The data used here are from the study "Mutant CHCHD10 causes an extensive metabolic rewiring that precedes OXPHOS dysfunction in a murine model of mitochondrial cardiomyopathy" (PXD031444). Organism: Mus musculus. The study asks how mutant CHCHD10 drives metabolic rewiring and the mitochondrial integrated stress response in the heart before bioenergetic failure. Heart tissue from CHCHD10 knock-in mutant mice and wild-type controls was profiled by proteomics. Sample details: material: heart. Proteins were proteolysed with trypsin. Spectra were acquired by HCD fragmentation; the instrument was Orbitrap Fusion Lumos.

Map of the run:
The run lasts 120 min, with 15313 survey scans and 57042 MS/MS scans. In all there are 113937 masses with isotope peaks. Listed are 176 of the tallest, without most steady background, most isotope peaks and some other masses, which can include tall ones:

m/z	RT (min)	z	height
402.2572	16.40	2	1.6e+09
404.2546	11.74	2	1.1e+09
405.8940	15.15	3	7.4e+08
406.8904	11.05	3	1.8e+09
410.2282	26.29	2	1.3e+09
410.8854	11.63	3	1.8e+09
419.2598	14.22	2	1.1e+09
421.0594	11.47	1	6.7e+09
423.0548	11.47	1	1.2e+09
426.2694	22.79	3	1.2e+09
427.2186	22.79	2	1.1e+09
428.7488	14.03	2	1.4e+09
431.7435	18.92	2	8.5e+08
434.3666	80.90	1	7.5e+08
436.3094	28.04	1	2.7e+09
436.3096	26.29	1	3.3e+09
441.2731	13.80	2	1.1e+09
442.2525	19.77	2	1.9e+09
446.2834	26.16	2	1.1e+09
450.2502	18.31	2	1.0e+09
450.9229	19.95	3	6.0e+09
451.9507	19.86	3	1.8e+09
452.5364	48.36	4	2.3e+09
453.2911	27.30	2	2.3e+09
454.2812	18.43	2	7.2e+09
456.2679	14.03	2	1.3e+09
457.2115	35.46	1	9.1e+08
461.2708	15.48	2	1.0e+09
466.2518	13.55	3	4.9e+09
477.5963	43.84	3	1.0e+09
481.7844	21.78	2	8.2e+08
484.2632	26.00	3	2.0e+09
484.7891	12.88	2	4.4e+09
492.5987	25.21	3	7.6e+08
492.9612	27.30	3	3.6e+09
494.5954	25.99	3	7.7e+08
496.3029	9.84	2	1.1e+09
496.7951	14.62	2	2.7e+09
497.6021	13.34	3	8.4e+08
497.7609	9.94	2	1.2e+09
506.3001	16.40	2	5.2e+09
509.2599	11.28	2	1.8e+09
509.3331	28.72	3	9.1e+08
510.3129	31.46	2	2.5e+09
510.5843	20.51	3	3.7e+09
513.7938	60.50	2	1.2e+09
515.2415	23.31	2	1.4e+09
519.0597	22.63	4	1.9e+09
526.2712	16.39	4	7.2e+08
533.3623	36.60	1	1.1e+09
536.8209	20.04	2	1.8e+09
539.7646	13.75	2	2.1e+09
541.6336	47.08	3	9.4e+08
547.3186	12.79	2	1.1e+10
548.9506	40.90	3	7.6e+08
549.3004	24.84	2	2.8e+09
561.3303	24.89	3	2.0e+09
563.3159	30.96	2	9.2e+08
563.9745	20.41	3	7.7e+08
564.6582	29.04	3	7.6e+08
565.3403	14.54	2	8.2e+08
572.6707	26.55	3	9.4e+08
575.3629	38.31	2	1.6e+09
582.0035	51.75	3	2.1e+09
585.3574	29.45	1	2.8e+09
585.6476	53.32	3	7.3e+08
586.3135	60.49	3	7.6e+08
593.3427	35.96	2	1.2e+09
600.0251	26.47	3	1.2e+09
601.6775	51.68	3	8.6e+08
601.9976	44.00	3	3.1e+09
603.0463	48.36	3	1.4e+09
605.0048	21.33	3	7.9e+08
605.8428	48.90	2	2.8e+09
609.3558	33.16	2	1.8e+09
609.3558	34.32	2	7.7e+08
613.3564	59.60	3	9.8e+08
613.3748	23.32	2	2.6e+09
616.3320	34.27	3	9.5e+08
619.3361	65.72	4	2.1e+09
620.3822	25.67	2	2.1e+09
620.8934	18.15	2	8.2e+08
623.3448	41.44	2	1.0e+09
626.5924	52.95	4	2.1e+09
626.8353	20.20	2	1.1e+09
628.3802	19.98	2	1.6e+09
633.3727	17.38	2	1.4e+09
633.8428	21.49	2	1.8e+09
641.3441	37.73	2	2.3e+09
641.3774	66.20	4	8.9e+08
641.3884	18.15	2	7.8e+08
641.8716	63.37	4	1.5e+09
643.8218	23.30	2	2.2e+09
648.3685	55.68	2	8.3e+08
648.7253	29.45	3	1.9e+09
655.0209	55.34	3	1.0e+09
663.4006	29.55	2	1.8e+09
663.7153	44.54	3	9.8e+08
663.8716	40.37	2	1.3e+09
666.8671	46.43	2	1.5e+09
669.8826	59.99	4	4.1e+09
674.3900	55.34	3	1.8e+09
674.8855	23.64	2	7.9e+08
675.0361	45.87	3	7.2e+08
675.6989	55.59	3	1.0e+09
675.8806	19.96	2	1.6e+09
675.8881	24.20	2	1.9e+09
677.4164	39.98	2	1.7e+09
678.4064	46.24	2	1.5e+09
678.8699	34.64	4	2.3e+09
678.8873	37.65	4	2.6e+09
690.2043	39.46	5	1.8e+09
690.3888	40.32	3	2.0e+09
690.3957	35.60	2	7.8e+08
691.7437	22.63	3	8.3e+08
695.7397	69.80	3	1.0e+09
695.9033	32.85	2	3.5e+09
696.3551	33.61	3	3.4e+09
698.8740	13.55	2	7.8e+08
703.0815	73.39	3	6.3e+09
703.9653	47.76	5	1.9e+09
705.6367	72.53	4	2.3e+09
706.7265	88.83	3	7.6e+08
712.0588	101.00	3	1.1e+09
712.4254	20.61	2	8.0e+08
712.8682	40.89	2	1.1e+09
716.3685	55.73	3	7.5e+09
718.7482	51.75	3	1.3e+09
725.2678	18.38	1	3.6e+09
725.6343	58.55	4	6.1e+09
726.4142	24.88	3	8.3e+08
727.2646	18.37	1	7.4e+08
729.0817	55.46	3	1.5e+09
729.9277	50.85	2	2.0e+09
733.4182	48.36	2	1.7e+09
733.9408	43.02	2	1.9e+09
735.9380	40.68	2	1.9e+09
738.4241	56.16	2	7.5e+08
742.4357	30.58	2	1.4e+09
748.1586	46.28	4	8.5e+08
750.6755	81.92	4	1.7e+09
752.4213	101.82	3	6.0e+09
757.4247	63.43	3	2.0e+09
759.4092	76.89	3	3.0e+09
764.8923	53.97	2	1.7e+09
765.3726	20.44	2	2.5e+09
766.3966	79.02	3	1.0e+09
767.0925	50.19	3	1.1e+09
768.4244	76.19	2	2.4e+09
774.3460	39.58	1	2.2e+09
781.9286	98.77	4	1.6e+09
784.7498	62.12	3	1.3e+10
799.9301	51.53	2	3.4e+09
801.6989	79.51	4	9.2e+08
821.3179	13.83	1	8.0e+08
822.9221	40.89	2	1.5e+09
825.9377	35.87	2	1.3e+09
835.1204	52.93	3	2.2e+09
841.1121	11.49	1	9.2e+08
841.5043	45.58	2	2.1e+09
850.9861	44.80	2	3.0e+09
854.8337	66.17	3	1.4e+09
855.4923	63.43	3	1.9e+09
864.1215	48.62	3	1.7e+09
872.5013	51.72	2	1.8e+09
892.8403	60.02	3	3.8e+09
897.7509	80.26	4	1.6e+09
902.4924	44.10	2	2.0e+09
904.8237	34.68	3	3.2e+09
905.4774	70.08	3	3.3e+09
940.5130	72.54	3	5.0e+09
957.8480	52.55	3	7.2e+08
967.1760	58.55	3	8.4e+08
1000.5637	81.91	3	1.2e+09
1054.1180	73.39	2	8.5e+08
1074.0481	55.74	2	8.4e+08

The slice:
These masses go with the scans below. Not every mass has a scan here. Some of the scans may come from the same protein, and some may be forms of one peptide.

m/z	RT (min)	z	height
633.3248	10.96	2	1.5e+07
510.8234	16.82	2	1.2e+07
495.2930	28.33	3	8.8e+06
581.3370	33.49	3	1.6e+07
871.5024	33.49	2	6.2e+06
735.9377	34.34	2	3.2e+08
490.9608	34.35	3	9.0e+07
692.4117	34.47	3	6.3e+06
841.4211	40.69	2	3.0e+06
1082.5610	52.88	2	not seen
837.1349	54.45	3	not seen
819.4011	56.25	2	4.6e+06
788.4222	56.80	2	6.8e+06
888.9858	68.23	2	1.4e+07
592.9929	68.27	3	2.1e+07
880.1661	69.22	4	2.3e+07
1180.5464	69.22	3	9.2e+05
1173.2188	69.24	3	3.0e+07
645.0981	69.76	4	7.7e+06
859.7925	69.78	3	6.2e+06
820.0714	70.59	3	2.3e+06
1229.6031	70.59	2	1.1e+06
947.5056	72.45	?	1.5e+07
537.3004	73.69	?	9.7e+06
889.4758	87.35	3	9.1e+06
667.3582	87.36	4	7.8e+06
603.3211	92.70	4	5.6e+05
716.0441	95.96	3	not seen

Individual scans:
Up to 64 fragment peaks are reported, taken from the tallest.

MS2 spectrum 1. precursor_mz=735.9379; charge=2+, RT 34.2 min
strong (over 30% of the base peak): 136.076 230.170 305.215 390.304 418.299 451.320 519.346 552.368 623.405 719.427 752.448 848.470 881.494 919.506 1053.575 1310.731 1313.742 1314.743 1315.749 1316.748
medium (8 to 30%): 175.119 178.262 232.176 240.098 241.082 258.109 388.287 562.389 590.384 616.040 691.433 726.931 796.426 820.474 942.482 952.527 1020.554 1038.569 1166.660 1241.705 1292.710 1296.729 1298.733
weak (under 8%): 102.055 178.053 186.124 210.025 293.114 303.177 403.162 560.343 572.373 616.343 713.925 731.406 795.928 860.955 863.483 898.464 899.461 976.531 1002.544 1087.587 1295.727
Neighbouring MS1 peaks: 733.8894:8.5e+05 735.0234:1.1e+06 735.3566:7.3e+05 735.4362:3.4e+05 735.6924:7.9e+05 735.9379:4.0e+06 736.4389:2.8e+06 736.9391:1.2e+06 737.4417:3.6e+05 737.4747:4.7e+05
Annotation: 418.299 [b1] | 1053.575 [y7] | 848.470 [b5] | 305.215 [intact tag] | 623.405 [y3] | 719.427 [b4] | 451.320 [y1] | 390.304 [a1] | 552.368 [y2] | 919.506 [b6] | 752.448 [y4] | 519.346 [b2] | 881.494 [y5] | 952.527 [y6] | 1020.554 [b7] | 590.384 [b3] | 726.931 [precursor-H2O++] | 691.433 [a4] | 562.389 [a3] | 820.474 [a5] | 1002.544 [b7-H2O] | 102.055 [Imm-E] | 863.483 [y5-H2O] | 572.373 [b3-H2O]
Assignment: [TMTpro]-ITAEEATK[TMTpro] - near certain, 99%
Source protein: ATP-dependent 6-phosphofructokinase, muscle type (Pfkm, P47857) (or a close relative)

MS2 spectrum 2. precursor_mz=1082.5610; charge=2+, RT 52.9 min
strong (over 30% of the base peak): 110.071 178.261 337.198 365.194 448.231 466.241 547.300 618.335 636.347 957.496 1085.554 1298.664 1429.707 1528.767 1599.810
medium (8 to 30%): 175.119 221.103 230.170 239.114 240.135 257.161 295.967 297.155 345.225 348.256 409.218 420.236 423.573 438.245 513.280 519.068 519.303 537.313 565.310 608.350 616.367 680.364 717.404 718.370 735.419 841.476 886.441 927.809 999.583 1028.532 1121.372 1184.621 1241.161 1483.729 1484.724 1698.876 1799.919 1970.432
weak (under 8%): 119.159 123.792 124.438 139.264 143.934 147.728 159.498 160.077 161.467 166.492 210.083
Annotation: 1085.554 [y12] | 110.071 [Imm-H] | 957.496 [y10] | 1429.707 [y15] | 1298.664 [y14] | 1599.810 [y17] | 636.347 [b7] | 448.231 [b5-H2O] | 466.241 [b5] | 547.300 [b6-H2O] | 1528.767 [y16] | 365.194 [b4] | 337.198 [a4] | 618.335 [b7-H2O] | 175.119 [y1] | 1184.621 [y13] | 717.404 [b8-H2O] | 1698.876 [y18] | 565.310 [b6] | 1028.532 [y11] | 1799.919 [y19] | 239.114 [int HT] | 537.313 [a6] | 735.419 [b8] | 513.280 [y5-NH3] | 438.245 [a5] | 718.370 [y7] | 608.350 [a7] | 409.218 [int GLHT] | 297.155 [int GAPA] | 345.225 [y3] | 221.103 [int HT-H2O] | 257.161 [y2-NH3] | 240.135 [int APA]
Assignment: GGLHTVAVMNVGAPAAGMNAAVR - near certain, 99%
Source protein: ATP-dependent 6-phosphofructokinase, muscle type (Pfkm, P47857)

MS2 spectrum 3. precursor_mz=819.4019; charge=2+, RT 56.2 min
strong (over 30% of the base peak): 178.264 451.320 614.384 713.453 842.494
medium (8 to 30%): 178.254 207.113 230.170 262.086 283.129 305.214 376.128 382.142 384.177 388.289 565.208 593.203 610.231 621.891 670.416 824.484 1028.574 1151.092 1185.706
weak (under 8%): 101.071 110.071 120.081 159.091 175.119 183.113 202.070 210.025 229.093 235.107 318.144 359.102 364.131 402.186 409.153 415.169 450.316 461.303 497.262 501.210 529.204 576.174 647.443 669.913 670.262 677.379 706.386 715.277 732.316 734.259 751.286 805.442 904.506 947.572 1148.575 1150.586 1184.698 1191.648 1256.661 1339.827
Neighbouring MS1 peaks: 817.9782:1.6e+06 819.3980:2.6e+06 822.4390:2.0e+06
Annotation: 614.384 [y2] | 451.320 [y1] | 842.494 [y4] | 713.453 [y3] | 305.214 [intact tag] | 1028.574 [y5] | 824.484 [y4-H2O] | 262.086 [int M[Oxidation]N] | 207.113 [a2] | 593.203 [b5-NH3] | 382.142 [b3] | 376.128 [int M[Oxidation]NN] | 610.231 [b5] | 229.093 [int NN] | 235.107 [b2] | 120.081 [Imm-F] | 318.144 [b3-CH4SO] | 409.153 [int FM[Oxidation]N] | 1256.661 [y7] | 159.091 [Imm-W] | 364.131 [b3-H2O] | 415.169 [int NNW] | 732.316 [b6-CH4SO]
Assignment: SFM[Oxidation]NNWEVYK[TMTpro] - near certain, 99%
Source protein: ATP-dependent 6-phosphofructokinase, muscle type (Pfkm, P47857)

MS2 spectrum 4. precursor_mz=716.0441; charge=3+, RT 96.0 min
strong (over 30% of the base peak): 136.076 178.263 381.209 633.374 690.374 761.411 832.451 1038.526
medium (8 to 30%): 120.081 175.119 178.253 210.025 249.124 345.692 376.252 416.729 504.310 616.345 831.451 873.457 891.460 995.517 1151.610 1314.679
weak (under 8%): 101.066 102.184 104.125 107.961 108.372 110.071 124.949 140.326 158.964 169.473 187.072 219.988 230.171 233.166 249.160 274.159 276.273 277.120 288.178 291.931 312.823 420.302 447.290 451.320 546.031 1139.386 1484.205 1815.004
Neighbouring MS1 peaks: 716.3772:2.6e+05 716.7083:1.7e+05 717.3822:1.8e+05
Annotation: 832.451 [b7] | 1038.526 [y8] | 136.076 [Imm-Y] | 690.374 [b5] | 633.374 [y5] | 761.411 [b6] | 1151.610 [y9] | 891.460 [y7] | 995.517 [b8] | 175.119 [y1] | 249.124 [int FT] | 120.081 [Imm-F] | 1314.679 [y10] | 504.310 [b3] | 376.252 [b1] | 616.345 [y5-NH3] | 873.457 [y7-H2O] | 447.290 [b2] | 277.120 [int FE] | 187.072 [int AD]
Assignment: [TMTpro]-AAGADAAYIFEEPFTIR - near certain, 99%
Source protein: ATP-dependent 6-phosphofructokinase, muscle type (Pfkm, P47857)

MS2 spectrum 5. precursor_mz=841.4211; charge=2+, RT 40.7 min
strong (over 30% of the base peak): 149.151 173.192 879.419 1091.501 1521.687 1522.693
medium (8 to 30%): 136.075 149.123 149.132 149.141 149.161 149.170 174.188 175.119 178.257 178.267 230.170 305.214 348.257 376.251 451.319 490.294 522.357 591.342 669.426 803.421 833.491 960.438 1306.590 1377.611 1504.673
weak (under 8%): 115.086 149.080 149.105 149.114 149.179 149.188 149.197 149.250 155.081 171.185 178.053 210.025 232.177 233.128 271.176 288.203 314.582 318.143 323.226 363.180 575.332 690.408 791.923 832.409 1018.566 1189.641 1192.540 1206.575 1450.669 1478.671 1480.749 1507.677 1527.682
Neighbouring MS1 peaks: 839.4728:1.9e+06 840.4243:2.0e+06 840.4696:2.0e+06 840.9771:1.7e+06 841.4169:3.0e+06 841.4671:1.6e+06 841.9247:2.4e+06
Annotation: 879.419 [y8] | 1091.501 [y10] | 175.119 [y1] | 376.251 [b1] | 490.294 [b2] | 591.342 [b3] | 1306.590 [y12] | 348.257 [a1] | 803.421 [b5] | 305.214 [intact tag] | 832.409 [precursor-H2O++] | 363.180 [y3] | 1192.540 [y11] | 1206.575 [b9] | 575.332 [y5]
Assignment: [TMTpro]-ANTPDSGC[Carbamidomethyl]VLGMR - near certain, 99%
Source protein: ATP-dependent 6-phosphofructokinase, muscle type (Pfkm, P47857)

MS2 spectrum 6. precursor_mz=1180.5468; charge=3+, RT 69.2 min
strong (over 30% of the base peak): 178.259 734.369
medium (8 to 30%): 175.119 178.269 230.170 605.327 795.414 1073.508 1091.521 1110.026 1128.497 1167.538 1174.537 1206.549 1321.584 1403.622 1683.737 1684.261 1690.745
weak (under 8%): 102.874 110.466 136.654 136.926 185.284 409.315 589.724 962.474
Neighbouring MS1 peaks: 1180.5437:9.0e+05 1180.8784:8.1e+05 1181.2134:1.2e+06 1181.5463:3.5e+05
Annotation: 734.369 [y6] | 175.119 [y1] | 1091.521 [y9] | 605.327 [y5] | 1206.549 [y10] | 1321.584 [y11] | 1167.538 [b15++] | 1403.622 [b19++] | 1110.026 [b14++] | 1073.508 [y9-H2O] | 1174.537 [precursor-H2O+++] | 962.474 [y8]
Assignment: [TMTpro]-AEAEK[TMTpro]AEEELEEDDDDELDETLSER plus a sodium ion in place of a proton (+21.982 Da), site not determined - toss-up, 40% / something unlisted - toss-up, 60%
Source protein: Mitochondrial import receptor subunit TOM22 homolog (Tomm22, Q9CPQ3), if the peptide is right

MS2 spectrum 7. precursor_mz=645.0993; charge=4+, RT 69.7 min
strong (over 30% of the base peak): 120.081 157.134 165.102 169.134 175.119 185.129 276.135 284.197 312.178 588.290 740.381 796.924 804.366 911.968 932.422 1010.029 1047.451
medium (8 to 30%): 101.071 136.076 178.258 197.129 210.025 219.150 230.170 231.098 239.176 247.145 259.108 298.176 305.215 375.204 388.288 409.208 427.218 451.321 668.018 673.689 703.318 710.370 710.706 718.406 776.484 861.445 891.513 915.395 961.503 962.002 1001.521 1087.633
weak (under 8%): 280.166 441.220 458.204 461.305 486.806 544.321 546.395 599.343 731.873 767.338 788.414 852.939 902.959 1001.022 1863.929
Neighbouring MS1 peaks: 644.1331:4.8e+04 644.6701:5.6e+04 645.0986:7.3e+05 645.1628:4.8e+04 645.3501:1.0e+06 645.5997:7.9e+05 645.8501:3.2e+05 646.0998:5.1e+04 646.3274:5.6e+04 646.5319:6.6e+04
Annotation: 185.129 [b2] | 157.134 [a2] | 120.081 [Imm-F] | 1010.029 [y14++] | 911.968 [y12++] | 169.134 [int PV-CO] | 588.290 [y4] | 312.178 [y2] | 284.197 [b3] | 740.381 [y9++] | 796.924 [y10++] | 276.135 [int FQ] | 804.366 [y6] | 1047.451 [y8] | 932.422 [y7] | 175.119 [y1] | 197.129 [int PV] | 219.150 [int VF-CO] | 703.318 [y5] | 247.145 [int VF] | 861.445 [y11++] | 962.002 [y13++ 13C] | 305.215 [intact tag] | 673.689 [y14+++] | 101.071 [Imm-Q] | 298.176 [int PVT] | 915.395 [y7-NH3] | 427.218 [int PVTE] | 961.503 [y13++] | 231.098 [int TE] | 1001.521 [y14-NH3++] | 375.204 [int VFQ] | 776.484 [int TELK[TMTpro]] | 441.220 [y3] | 788.414 [y10-NH3++] | 1001.022 [y14-H2O++] | 852.939 [y11-NH3++] | 458.204 [y7-NH3++] | 902.959 [y12-H2O++] | 731.873 [y9-NH3++] | 280.166 [int PVT-H2O] | 546.395 [int LK[TMTpro]]
Assignment: ALVFQPVTELK[TMTpro]DQTDFEHR - near certain, 99%
Source protein: ATP-dependent 6-phosphofructokinase, muscle type (Pfkm, P47857)

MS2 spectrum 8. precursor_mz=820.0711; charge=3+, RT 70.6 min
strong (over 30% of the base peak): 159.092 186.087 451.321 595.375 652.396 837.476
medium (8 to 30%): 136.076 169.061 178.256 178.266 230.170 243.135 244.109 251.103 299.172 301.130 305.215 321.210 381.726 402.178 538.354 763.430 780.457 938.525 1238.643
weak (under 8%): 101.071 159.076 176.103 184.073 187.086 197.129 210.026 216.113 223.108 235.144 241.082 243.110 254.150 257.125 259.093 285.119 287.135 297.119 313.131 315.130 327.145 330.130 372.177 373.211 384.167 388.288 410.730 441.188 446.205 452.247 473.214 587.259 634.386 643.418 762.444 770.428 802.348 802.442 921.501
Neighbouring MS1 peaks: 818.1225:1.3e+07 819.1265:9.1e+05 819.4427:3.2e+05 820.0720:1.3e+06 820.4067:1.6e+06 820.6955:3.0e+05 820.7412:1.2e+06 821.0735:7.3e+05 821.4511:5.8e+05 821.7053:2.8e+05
Annotation: 652.396 [y4] | 186.087 [b2] | 451.321 [y1] | 159.092 [Imm-W] | 595.375 [y3] | 837.476 [y6] | 538.354 [y2] | 938.525 [y7] | 169.061 [b2-NH3] | 381.726 [y5-H2O++] | 244.109 [int GW] | 301.130 [int GGW] | 305.215 [intact tag] | 1238.643 [y10] | 243.135 [int IE] | 780.457 [y5] | 136.076 [Imm-Y] | 763.430 [y5-NH3] | 299.172 [b3] | 251.103 [int SY] | 402.178 [int AGWS] | 223.108 [int SY-CO] | 287.135 [int TGQ] | 101.071 [Imm-Q] | 372.177 [int IEE] | 159.076 [int TG] | 259.093 [int EE] | 216.113 [int GW-CO] | 243.110 [int GQG] | 634.386 [y4-H2O] | 241.082 [int EE-H2O] | 921.501 [y7-NH3] | 330.130 [int EEA] | 762.444 [y5-H2O] | 410.730 [y6-NH3++] | 473.214 [int WTGQ]
Assignment: GQIEEAGWSYVGGWTGQGGSK[TMTpro] - near certain, 99%
Source protein: ATP-dependent 6-phosphofructokinase, muscle type (Pfkm, P47857)

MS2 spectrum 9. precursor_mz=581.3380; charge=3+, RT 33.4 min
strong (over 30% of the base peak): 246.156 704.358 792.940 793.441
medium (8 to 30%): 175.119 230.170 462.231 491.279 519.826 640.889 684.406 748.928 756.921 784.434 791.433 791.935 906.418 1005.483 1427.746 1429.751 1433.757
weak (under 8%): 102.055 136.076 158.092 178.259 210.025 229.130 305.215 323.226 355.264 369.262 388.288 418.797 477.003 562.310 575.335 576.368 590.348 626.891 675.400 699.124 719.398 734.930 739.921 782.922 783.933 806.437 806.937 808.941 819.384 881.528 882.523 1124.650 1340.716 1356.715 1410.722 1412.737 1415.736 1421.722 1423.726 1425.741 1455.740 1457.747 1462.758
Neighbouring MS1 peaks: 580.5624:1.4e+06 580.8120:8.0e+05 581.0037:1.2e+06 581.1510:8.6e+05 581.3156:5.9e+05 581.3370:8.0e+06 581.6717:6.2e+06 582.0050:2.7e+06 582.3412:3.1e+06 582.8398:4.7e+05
Annotation: 246.156 [y2] | 704.358 [y6] | 519.826 [b4++] | 175.119 [y1] | 748.928 [b8++] | 462.231 [y4] | 640.889 [b6++] | 1005.483 [y9] | 906.418 [y8] | 684.406 [b7++] | 576.368 [b5++] | 369.262 [b1++] | 305.215 [intact tag] | 675.400 [b7-H2O++] | 418.797 [b2++] | 158.092 [y1-NH3] | 229.130 [y2-NH3] | 102.055 [Imm-E] | 739.921 [b8-H2O++] | 819.384 [y7] | 575.335 [precursor-H2O+++]
Assignment: [TMTpro]-K[TMTpro]VSDLESEAR - near certain, 99%
Source protein: Laminin subunit gamma-1 (Lamc1, P02468)

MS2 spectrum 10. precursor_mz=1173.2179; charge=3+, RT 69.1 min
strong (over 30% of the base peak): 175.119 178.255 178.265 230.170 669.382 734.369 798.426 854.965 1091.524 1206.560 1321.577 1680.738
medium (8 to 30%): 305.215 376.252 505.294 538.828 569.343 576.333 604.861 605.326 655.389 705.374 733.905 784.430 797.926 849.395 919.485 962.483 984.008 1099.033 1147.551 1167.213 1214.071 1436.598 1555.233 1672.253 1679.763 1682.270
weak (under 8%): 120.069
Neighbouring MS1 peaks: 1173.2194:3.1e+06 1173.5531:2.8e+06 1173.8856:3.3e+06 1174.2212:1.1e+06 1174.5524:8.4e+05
Annotation: 734.369 [y6] | 1091.524 [y9] | 669.382 [b7++] | 1206.560 [y10] | 175.119 [y1] | 854.965 [b10++] | 1321.577 [y11] | 798.426 [b9++] | 733.905 [b8++] | 605.326 [y5] | 1436.598 [y12] | 505.294 [b2] | 962.483 [y8] | 376.252 [b1] | 305.215 [intact tag] | 1099.033 [b14++] | 1167.213 [precursor-H2O+++] | 984.008 [b12++] | 569.343 [b5++] | 849.395 [y7] | 705.374 [b4] | 576.333 [b3] | 1672.253 [b24++] | 1147.551 [b15-H2O++] | 919.485 [b11++] | 1214.071 [b16++] | 604.861 [b6++] | 1555.233 [b22-H2O++]
Assignment: [TMTpro]-AEAEK[TMTpro]AEEELEEDDDDELDETLSER - near certain, 99%
Source protein: Mitochondrial import receptor subunit TOM22 homolog (Tomm22, Q9CPQ3)

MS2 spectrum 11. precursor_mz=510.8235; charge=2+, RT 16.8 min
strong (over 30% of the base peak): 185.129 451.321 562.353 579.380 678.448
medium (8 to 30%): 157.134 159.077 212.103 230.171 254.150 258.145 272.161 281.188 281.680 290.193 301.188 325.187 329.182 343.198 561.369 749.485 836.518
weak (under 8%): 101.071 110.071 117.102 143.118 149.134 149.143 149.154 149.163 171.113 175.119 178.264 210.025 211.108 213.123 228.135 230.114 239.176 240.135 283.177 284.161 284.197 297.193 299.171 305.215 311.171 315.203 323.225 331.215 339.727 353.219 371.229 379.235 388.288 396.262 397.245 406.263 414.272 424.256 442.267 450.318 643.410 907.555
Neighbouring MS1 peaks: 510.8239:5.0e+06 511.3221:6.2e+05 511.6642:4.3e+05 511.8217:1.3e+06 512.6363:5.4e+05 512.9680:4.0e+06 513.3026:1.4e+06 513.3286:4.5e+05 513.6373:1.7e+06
Annotation: 579.380 [y2] | 451.321 [y1] | 562.353 [y2-NH3] | 678.448 [y3] | 185.129 [b2] | 325.187 [b4-H2O] | 254.150 [b3-H2O] | 272.161 [b3] | 212.103 [int ASA-H2O] | 157.134 [a2] | 159.077 [int AS] | 836.518 [y5] | 329.182 [int ASAV] | 561.369 [y2-H2O] | 258.145 [int SAV] | 749.485 [y4] | 343.198 [b4] | 230.114 [int ASA] | 228.135 [int VQ] | 305.215 [intact tag] | 143.118 [int AV-CO] | 315.203 [a4] | 414.272 [a5] | 240.135 [int SAV-H2O] | 907.555 [y6] | 171.113 [int AV] | 101.071 [Imm-Q] | 424.256 [b5-H2O] | 442.267 [b5] | 299.171 [int AVQ]
Assignment: IASAVQK[TMTpro] - near certain, 99%
Source protein: Laminin subunit gamma-1 (Lamc1, P02468)

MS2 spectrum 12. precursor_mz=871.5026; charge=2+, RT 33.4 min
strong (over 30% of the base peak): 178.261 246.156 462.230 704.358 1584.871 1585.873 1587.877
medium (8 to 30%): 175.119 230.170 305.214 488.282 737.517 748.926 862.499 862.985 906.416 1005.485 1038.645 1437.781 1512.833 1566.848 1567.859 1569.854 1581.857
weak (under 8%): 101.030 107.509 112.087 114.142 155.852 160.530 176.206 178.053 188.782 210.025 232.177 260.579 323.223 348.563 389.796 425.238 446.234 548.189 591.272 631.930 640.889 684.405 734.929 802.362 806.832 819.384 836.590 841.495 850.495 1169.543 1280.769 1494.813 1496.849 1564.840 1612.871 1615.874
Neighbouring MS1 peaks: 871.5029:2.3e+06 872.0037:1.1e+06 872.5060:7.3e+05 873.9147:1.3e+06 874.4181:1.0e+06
The same neutral mass as scan 9, at another charge and at about the same time. Shared peaks include that scan's b8++, y1, y2, y4, y6, y7, y8 and y9.
Annotation: 704.358 [y6] | 246.156 [y2] | 462.230 [y4] | 1038.645 [b4] | 175.119 [y1] | 862.985 [precursor-NH3++] | 737.517 [b1] | 862.499 [precursor-H2O++] | 1005.485 [y9] | 305.214 [intact tag] | 748.926 [b8++] | 906.416 [y8] | 1280.769 [b6] | 640.889 [b6++] | 819.384 [y7] | 802.362 [y7-NH3] | 684.405 [b7++] | 836.590 [b2] | 1496.849 [b8] | 591.272 [y5] | 112.087 [Imm-R-NH3]
Assignment: [TMTpro]-K[TMTpro]VSDLESEAR - near certain, 99%
Source protein: Laminin subunit gamma-1 (Lamc1, P02468)

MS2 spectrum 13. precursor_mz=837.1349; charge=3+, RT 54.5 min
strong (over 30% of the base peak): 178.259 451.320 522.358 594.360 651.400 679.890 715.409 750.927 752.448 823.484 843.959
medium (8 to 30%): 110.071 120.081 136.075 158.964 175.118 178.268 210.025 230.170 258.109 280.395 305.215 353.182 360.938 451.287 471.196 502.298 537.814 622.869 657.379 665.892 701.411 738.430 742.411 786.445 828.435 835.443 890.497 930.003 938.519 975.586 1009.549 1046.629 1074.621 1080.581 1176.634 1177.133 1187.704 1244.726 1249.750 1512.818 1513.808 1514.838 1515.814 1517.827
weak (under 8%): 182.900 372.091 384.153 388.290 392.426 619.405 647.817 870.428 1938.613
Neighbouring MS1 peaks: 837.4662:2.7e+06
Annotation: 679.890 [b10++] | 843.959 [b14++] | 715.409 [b11++] | 451.320 [y1] | 522.358 [y2] | 750.927 [b12++] | 752.448 [y4] | 651.400 [y3] | 594.360 [b8++] | 823.484 [y5] | 938.519 [y6] | 1009.549 [y7] | 537.814 [b7++] | 786.445 [b13++] | 1080.581 [y8] | 1074.621 [b7] | 622.869 [b9++] | 1187.704 [b8] | 305.215 [intact tag] | 502.298 [b6++] | 835.443 [b14-NH3++] | 742.411 [b12-NH3++] | 930.003 [b16++] | 1244.726 [b9] | 890.497 [b5] | 1046.629 [a7] | 258.109 [int AAD]
Assignment: [TMTpro]-TREAQLALGNAAADATEAK[TMTpro] - near certain, 99%
Source protein: Laminin subunit gamma-1 (Lamc1, P02468)

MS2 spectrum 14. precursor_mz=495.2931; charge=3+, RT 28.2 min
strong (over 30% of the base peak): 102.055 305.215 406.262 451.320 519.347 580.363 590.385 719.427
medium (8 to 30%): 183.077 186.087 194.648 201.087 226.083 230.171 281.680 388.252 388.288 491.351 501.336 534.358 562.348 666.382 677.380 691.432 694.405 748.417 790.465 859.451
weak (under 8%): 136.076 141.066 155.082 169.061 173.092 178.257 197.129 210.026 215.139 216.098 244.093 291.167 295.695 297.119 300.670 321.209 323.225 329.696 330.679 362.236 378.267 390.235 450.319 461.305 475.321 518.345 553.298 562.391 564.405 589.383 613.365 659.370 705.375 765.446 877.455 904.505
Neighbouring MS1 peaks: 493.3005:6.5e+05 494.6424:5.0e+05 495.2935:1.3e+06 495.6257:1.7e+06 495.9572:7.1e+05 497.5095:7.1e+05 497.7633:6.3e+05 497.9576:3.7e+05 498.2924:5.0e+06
Annotation: 519.347 [b2] | 590.385 [b3] | 451.320 [y1] | 719.427 [b4] | 406.262 [b1] | 305.215 [intact tag] | 580.363 [y2] | 102.055 [Imm-E] | 677.380 [y3-NH3] | 790.465 [b5] | 694.405 [y3] | 748.417 [y4-NH3] | 201.087 [int AE] | 501.336 [b2-H2O] | 562.348 [y2-H2O] | 691.432 [a4] | 491.351 [a2] | 186.087 [int AN] | 281.680 [y2-H2O++] | 183.077 [int AE-H2O] | 226.083 [int NE-H2O] | 765.446 [y4] | 244.093 [int NE] | 173.092 [int AE-CO] | 562.391 [a3] | 216.098 [int NE-CO] | 877.455 [y5-NH3] | 378.267 [a1] | 904.505 [b6]
Assignment: [TMTpro]-TIAEANEK[TMTpro] - near certain, 99%
Source protein: Laminin subunit gamma-1 (Lamc1, P02468)

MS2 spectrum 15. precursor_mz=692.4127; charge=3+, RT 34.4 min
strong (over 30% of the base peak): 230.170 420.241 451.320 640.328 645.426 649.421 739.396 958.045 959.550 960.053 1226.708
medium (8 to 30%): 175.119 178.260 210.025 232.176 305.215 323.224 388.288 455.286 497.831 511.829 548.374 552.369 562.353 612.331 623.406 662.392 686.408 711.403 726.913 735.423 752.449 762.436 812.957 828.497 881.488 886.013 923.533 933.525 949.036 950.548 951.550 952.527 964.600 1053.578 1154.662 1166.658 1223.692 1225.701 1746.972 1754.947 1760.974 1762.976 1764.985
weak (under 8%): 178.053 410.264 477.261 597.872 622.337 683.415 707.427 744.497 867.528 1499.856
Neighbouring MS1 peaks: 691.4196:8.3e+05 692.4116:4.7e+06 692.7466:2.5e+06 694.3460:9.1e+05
Against scan 1, the neutral mass is about 604.36 Da heavier. Recurring here: scan 1's y1, y2, y3, y4, y5, y6 and y7.
Annotation: 420.241 [b1] | 451.320 [y1] | 552.369 [y2] | 305.215 [intact tag] | 662.392 [b7++] | 726.913 [b8++] | 952.527 [y6] | 828.497 [y10++] | 623.406 [y3] | 762.436 [b9++] | 1053.578 [y7] | 562.353 [b5++] | 881.488 [y5] | 735.423 [y4-NH3] | 511.829 [b4++] | 752.449 [y4] | 1166.658 [y8] | 812.957 [b10++] | 686.408 [precursor-H2O+++] | 455.286 [b3++] | 597.872 [b6++] | 477.261 [b2]
Assignment: [TMTpro]-DGK[TMTpro]ITAEEATK[TMTpro] - near certain, 99%
Source protein: ATP-dependent 6-phosphofructokinase, muscle type (Pfkm, P47857)

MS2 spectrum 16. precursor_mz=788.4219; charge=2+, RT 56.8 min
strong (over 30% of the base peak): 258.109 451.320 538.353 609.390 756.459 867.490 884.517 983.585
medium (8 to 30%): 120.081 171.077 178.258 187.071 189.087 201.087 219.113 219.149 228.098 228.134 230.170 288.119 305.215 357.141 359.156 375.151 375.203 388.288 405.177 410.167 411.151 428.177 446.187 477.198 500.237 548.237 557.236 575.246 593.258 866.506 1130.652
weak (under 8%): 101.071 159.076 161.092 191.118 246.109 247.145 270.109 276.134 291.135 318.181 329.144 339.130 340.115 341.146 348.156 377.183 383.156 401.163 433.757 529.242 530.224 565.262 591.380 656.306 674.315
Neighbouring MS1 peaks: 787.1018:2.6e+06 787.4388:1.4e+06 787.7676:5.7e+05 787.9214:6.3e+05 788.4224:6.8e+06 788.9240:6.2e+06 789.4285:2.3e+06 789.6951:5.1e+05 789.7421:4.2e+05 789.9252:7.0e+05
Annotation: 756.459 [y4] | 538.353 [y2] | 609.390 [y3] | 884.517 [y5] | 451.320 [y1] | 867.490 [y5-NH3] | 258.109 [int GEA] | 983.585 [y6] | 428.177 [b5-H2O] | 187.071 [int GE] | 357.141 [b4-H2O] | 575.246 [b6-H2O] | 120.081 [Imm-F] | 866.506 [y5-H2O] | 219.113 [int AF] | 1130.652 [y7] | 446.187 [b5] | 228.098 [b3-H2O] | 288.119 [int TGE] | 201.087 [int EA] | 375.151 [b4] | 305.215 [intact tag] | 228.134 [int VQ] | 593.258 [b6] | 375.203 [int FVQ] | 405.177 [int GEAF] | 189.087 [b2] | 219.149 [int FV-CO] | 359.156 [int TGEA] | 171.077 [b2-H2O] | 191.118 [int AF-CO] | 159.076 [int TG] | 565.262 [a6] | 318.181 [int AFV] | 348.156 [int EAF] | 161.092 [a2] | 247.145 [int FV] | 591.380 [y3-H2O] | 270.109 [int TGE-H2O] | 101.071 [Imm-Q] | 276.134 [int QF] | 674.315 [b7-H2O] | 246.109 [b3]
Assignment: STGEAFVQFASK[TMTpro] - near certain, 99%
Source protein: Heterogeneous nuclear ribonucleoprotein H3 (Hnrnph3, D3Z3N4)

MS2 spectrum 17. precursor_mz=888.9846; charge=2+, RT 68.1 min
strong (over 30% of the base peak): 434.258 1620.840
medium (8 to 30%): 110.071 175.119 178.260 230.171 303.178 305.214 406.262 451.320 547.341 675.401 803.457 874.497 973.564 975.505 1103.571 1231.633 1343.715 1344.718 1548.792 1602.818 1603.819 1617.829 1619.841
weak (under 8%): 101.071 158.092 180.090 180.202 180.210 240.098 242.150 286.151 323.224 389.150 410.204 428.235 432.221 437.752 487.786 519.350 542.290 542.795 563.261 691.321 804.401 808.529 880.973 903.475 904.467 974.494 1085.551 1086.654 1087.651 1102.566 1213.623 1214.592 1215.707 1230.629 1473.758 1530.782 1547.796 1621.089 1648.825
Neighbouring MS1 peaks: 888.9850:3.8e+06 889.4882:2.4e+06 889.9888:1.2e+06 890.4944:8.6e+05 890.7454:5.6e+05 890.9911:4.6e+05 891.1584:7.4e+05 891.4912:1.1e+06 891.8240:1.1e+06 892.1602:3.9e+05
Annotation: 434.258 [b1] | 303.178 [y2] | 175.119 [y1] | 874.497 [b5] | 675.401 [b3] | 547.341 [b2] | 803.457 [b4] | 973.564 [b6] | 406.262 [a1] | 305.214 [intact tag] | 1343.715 [y11] | 903.475 [y7] | 286.151 [y2-NH3] | 804.401 [y6] | 1102.566 [y9] | 1087.651 [b7 13C] | 1230.629 [y10] | 691.321 [y5] | 1086.654 [b7] | 563.261 [y4] | 519.350 [a2] | 158.092 [y1-NH3] | 1085.551 [y9-NH3] | 101.071 [Imm-Q] | 432.221 [y3] | 389.150 [int QME]
Assignment: [TMTpro]-ELQQAVLQMEQR - near certain, 99%
Source protein: Nucleobindin-1 (Nucb1, Q02819)

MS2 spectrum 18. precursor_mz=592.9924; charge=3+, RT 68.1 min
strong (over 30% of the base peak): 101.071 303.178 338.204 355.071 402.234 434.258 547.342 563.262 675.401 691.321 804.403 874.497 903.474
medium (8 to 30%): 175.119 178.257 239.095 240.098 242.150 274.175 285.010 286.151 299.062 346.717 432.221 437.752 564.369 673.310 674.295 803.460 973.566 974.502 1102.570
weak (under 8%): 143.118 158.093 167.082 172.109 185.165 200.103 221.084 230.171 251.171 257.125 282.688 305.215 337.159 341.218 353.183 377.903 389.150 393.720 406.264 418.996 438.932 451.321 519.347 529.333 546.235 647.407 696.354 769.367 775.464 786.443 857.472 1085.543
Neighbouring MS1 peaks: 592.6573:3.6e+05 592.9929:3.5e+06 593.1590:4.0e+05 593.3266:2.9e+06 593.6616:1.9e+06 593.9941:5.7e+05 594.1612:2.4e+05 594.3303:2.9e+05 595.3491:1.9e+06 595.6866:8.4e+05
Same neutral mass as scan 17, in a different charge state and at about the same time. The peaks in common include that scan's y1, y2, y3, y4, y5, y6, y7 and y9.
Annotation: 547.342 [b2] | 434.258 [b1] | 804.403 [y6] | 675.401 [b3] | 903.474 [y7] | 691.321 [y5] | 563.262 [y4] | 101.071 [Imm-Q] | 303.178 [y2] | 874.497 [b5] | 803.460 [b4] | 974.502 [y8] | 175.119 [y1] | 242.150 [int LQ] | 674.295 [y5-NH3] | 432.221 [y3] | 1102.570 [y9] | 973.566 [b6] | 286.151 [y2-NH3] | 673.310 [y5-H2O] | 857.472 [b5-NH3] | 647.407 [a3] | 529.333 [b2-H2O] | 519.347 [a2] | 257.125 [int QQ] | 200.103 [int QA] | 546.235 [y4-NH3] | 305.215 [intact tag] | 406.264 [a1] | 1085.543 [y9-NH3] | 337.159 [y5-H2O++] | 389.150 [int QME] | 158.093 [y1-NH3] | 172.109 [int QA-CO] | 341.218 [int VLQ] | 775.464 [a4]
Assignment: [TMTpro]-ELQQAVLQMEQR - near certain, 99%
Source protein: Nucleobindin-1 (Nucb1, Q02819)

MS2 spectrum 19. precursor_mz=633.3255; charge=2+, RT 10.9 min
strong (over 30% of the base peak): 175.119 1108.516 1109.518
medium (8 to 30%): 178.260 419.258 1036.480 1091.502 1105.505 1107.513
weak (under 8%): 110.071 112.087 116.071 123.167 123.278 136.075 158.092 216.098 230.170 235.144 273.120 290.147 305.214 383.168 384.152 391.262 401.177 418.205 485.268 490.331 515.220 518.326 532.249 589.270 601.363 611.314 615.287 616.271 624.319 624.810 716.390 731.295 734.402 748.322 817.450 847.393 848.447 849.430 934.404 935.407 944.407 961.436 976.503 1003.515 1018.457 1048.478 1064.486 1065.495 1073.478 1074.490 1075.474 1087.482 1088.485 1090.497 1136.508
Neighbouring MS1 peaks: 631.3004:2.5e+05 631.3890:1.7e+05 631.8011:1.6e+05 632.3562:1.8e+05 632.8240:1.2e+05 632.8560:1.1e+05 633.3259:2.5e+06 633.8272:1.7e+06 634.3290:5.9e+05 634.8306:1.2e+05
Annotation: 175.119 [y1] | 419.258 [b1] | 518.326 [b2] | 624.810 [precursor-NH3++] | 848.447 [b5] | 734.402 [b4] | 748.322 [y6] | 847.393 [y7] | 158.092 [y1-NH3] | 515.220 [y4-NH3] | 624.319 [precursor-H2O++] | 490.331 [a2] | 532.249 [y4] | 418.205 [y3] | 731.295 [y6-NH3] | 273.120 [y2-NH3] | 305.214 [intact tag] | 401.177 [y3-NH3] | 112.087 [Imm-R-NH3] | 976.503 [b6] | 616.271 [y5-NH3] | 716.390 [b4-H2O] | 615.287 [y5-H2O] | 290.147 [y2] | 391.262 [a1]
Assignment: [TMTpro]-NVDTNQDR - near certain, 99%
Source protein: Nucleobindin-1 (Nucb1, Q02819)

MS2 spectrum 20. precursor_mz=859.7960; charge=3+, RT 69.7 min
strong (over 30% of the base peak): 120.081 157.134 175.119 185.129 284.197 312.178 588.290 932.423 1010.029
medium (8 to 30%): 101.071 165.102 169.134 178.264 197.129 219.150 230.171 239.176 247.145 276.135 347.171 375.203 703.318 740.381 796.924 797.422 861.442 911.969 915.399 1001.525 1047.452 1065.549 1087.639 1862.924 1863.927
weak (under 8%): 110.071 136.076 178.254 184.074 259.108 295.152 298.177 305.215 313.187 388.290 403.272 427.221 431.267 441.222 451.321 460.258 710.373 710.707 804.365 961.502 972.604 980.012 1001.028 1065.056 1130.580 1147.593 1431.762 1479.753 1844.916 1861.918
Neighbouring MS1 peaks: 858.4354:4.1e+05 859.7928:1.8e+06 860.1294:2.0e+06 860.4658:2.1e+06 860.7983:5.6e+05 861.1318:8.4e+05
The same neutral mass as scan 7, at another charge and at about the same time. Recurring here: scan 7's y7, y8, y9++, y10++, y11++, y12++, y13++ and y14++.
Annotation: 185.129 [b2] | 1010.029 [y14++] | 284.197 [b3] | 157.134 [a2] | 588.290 [y4] | 120.081 [Imm-F] | 312.178 [y2] | 932.423 [y7] | 175.119 [y1] | 276.135 [int FQ] | 911.969 [y12++] | 219.150 [int VF-CO] | 1047.452 [y8] | 247.145 [int VF] | 1065.549 [y15-NH3++] | 169.134 [int PV-CO] | 1001.525 [y14-NH3++] | 797.422 [y10++ 13C] | 740.381 [y9++] | 796.924 [y10++] | 375.203 [int VFQ] | 915.399 [y7-NH3] | 861.442 [y11++] | 703.318 [y5] | 101.071 [Imm-Q] | 197.129 [int PV] | 961.502 [y13++] | 804.365 [y6] | 305.215 [intact tag] | 441.222 [y3] | 1065.056 [y15-H2O++] | 427.221 [int PVTE] | 972.604 [int PVTELK[TMTpro]] | 110.071 [Imm-H] | 1001.028 [y14-H2O++] | 1147.593 [y16++] | 1479.753 [y9] | 403.272 [a4] | 431.267 [b4] | 298.177 [int PVT] | 295.152 [y2-NH3]
Assignment: ALVFQPVTELK[TMTpro]DQTDFEHR - near certain, 99%
Source protein: ATP-dependent 6-phosphofructokinase, muscle type (Pfkm, P47857)

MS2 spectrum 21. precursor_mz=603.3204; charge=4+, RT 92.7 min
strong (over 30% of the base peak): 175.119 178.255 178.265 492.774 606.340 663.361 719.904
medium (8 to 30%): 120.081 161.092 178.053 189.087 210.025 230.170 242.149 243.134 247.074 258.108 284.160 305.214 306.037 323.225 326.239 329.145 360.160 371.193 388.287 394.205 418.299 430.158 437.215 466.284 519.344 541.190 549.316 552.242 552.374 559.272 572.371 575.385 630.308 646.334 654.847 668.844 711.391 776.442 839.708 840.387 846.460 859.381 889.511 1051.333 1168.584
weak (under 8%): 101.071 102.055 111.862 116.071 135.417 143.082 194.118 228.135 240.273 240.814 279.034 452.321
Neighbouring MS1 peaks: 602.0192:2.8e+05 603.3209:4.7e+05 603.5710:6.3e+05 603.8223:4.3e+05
Annotation: 663.361 [y8++] | 719.904 [y9++] | 492.774 [y5++] | 606.340 [y7++] | 175.119 [y1] | 437.215 [y3] | 859.381 [b8] | 654.847 [y8-NH3++] | 711.391 [y9-NH3++] | 284.160 [b3-H2O] | 552.242 [y4] | 549.316 [y6++] | 305.214 [intact tag] | 559.272 [b5] | 371.193 [int LQE] | 430.158 [int EAND] | 161.092 [a2] | 189.087 [b2] | 258.108 [int QE] | 242.149 [int LQ] | 776.442 [y10++] | 120.081 [Imm-F] | 630.308 [b6] | 329.145 [int QEA] | 228.135 [int LN] | 101.071 [Imm-Q] | 102.055 [Imm-E]
Assignment: STLQEANDILNNLK[TMTpro]DFDR - near certain, 99%
Source protein: Laminin subunit gamma-1 (Lamc1, P02468)

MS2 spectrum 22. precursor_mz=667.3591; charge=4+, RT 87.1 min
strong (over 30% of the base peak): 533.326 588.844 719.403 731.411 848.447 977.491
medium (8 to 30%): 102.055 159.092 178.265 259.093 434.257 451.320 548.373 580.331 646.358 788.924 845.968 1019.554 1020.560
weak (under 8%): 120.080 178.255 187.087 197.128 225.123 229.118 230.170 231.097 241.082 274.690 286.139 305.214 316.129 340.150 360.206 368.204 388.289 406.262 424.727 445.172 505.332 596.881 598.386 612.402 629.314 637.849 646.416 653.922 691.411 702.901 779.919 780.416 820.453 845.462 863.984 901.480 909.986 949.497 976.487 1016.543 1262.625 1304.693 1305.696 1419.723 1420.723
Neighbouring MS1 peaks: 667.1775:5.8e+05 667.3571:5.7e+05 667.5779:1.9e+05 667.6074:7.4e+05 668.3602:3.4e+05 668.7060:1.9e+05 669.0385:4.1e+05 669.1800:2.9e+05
Annotation: 588.844 [y7++] | 533.326 [b2] | 977.491 [b5] | 719.403 [b3] | 848.447 [b4] | 731.411 [y10++] | 788.924 [y11++] | 434.257 [b1] | 548.373 [y2] | 159.092 [Imm-W] | 646.358 [y8++] | 102.055 [Imm-E] | 451.320 [y1] | 259.093 [int EE] | 580.331 [y7-NH3++] | 845.968 [y12++ 13C] | 274.690 [y2++] | 629.314 [int PNRFN] | 241.082 [int EE-H2O] | 845.462 [y12++] | 691.411 [a3] | 305.214 [intact tag] | 702.901 [y9++] | 780.416 [y11-NH3++] | 505.332 [a2] | 316.129 [int WE] | 909.986 [y13++] | 820.453 [a4] | 949.497 [a5] | 368.204 [int PNR] | 445.172 [int WEE] | 1262.625 [b8] | 286.139 [int LDG] | 229.118 [int LD] | 406.262 [a1] | 779.919 [y11-H2O++] | 901.480 [y13-NH3++] | 120.080 [Imm-F] | 231.097 [int EE-CO] | 637.849 [y8-NH3++]
Assignment: [TMTpro]-EVWEELDGLDPNRFNPK[TMTpro] - near certain, 99%
Source protein: Nucleobindin-1 (Nucb1, Q02819)

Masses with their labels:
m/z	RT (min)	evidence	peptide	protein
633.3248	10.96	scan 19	[TMTpro]-NVDTNQDR	Nucb1
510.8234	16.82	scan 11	IASAVQK[TMTpro]	Lamc1
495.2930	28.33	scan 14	[TMTpro]-TIAEANEK[TMTpro]	Lamc1
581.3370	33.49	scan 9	[TMTpro]-K[TMTpro]VSDLESEAR	Lamc1
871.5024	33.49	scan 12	[TMTpro]-K[TMTpro]VSDLESEAR	Lamc1
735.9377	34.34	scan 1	[TMTpro]-ITAEEATK[TMTpro]	Pfkm (or a close relative)
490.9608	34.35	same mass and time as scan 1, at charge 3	[TMTpro]-ITAEEATK[TMTpro]	Pfkm (or a close relative)
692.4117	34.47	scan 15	[TMTpro]-DGK[TMTpro]ITAEEATK[TMTpro]	Pfkm
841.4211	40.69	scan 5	[TMTpro]-ANTPDSGC[Carbamidomethyl]VLGMR	Pfkm
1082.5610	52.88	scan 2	GGLHTVAVMNVGAPAAGMNAAVR	Pfkm
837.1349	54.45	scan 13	[TMTpro]-TREAQLALGNAAADATEAK[TMTpro]	Lamc1
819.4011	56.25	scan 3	SFM[Oxidation]NNWEVYK[TMTpro]	Pfkm
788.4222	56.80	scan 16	STGEAFVQFASK[TMTpro]	Hnrnph3
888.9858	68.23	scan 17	[TMTpro]-ELQQAVLQMEQR	Nucb1
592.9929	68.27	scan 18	[TMTpro]-ELQQAVLQMEQR	Nucb1
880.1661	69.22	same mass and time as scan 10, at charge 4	[TMTpro]-AEAEK[TMTpro]AEEELEEDDDDELDETLSER	Tomm22
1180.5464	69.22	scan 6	[TMTpro]-AEAEK[TMTpro]AEEELEEDDDDELDETLSER with a sodium ion in place of a proton (+21.982 Da); the site is not settled (only a guess)	Tomm22, if the peptide is right
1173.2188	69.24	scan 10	[TMTpro]-AEAEK[TMTpro]AEEELEEDDDDELDETLSER	Tomm22
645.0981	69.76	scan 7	ALVFQPVTELK[TMTpro]DQTDFEHR	Pfkm
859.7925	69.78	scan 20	ALVFQPVTELK[TMTpro]DQTDFEHR	Pfkm
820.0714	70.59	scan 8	GQIEEAGWSYVGGWTGQGGSK[TMTpro]	Pfkm
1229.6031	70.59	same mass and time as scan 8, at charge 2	GQIEEAGWSYVGGWTGQGGSK[TMTpro]	Pfkm
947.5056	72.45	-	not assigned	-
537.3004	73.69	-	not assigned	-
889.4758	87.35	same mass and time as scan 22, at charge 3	[TMTpro]-EVWEELDGLDPNRFNPK[TMTpro]	Nucb1
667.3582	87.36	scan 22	[TMTpro]-EVWEELDGLDPNRFNPK[TMTpro]	Nucb1
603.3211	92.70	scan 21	STLQEANDILNNLK[TMTpro]DFDR	Lamc1
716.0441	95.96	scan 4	[TMTpro]-AAGADAAYIFEEPFTIR	Pfkm

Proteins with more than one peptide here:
- Scans 1, 2, 3, 4, 5, 7, 8, 15 and 20: 8 peptides of ATP-dependent 6-phosphofructokinase, muscle type (Pfkm, P47857). These scans cover residues 142-152, 377-386, 398-420, 446-466, 587-603, 702-714 and 717-735 of its 780 residues. 1 of the peptides could also come from a close relative.
- Scans 9, 11, 12, 13, 14 and 21: 5 peptides of Laminin subunit gamma-1 (Lamc1, P02468). These scans cover residues 1356-1373, 1395-1421, 1430-1436 and 1555-1564 of its 1607 residues.
- Scans 17, 18, 19 and 22: 3 peptides of Nucleobindin-1 (Nucb1, Q02819). These scans cover residues 229-245, 302-309 and 387-398 of its 459 residues.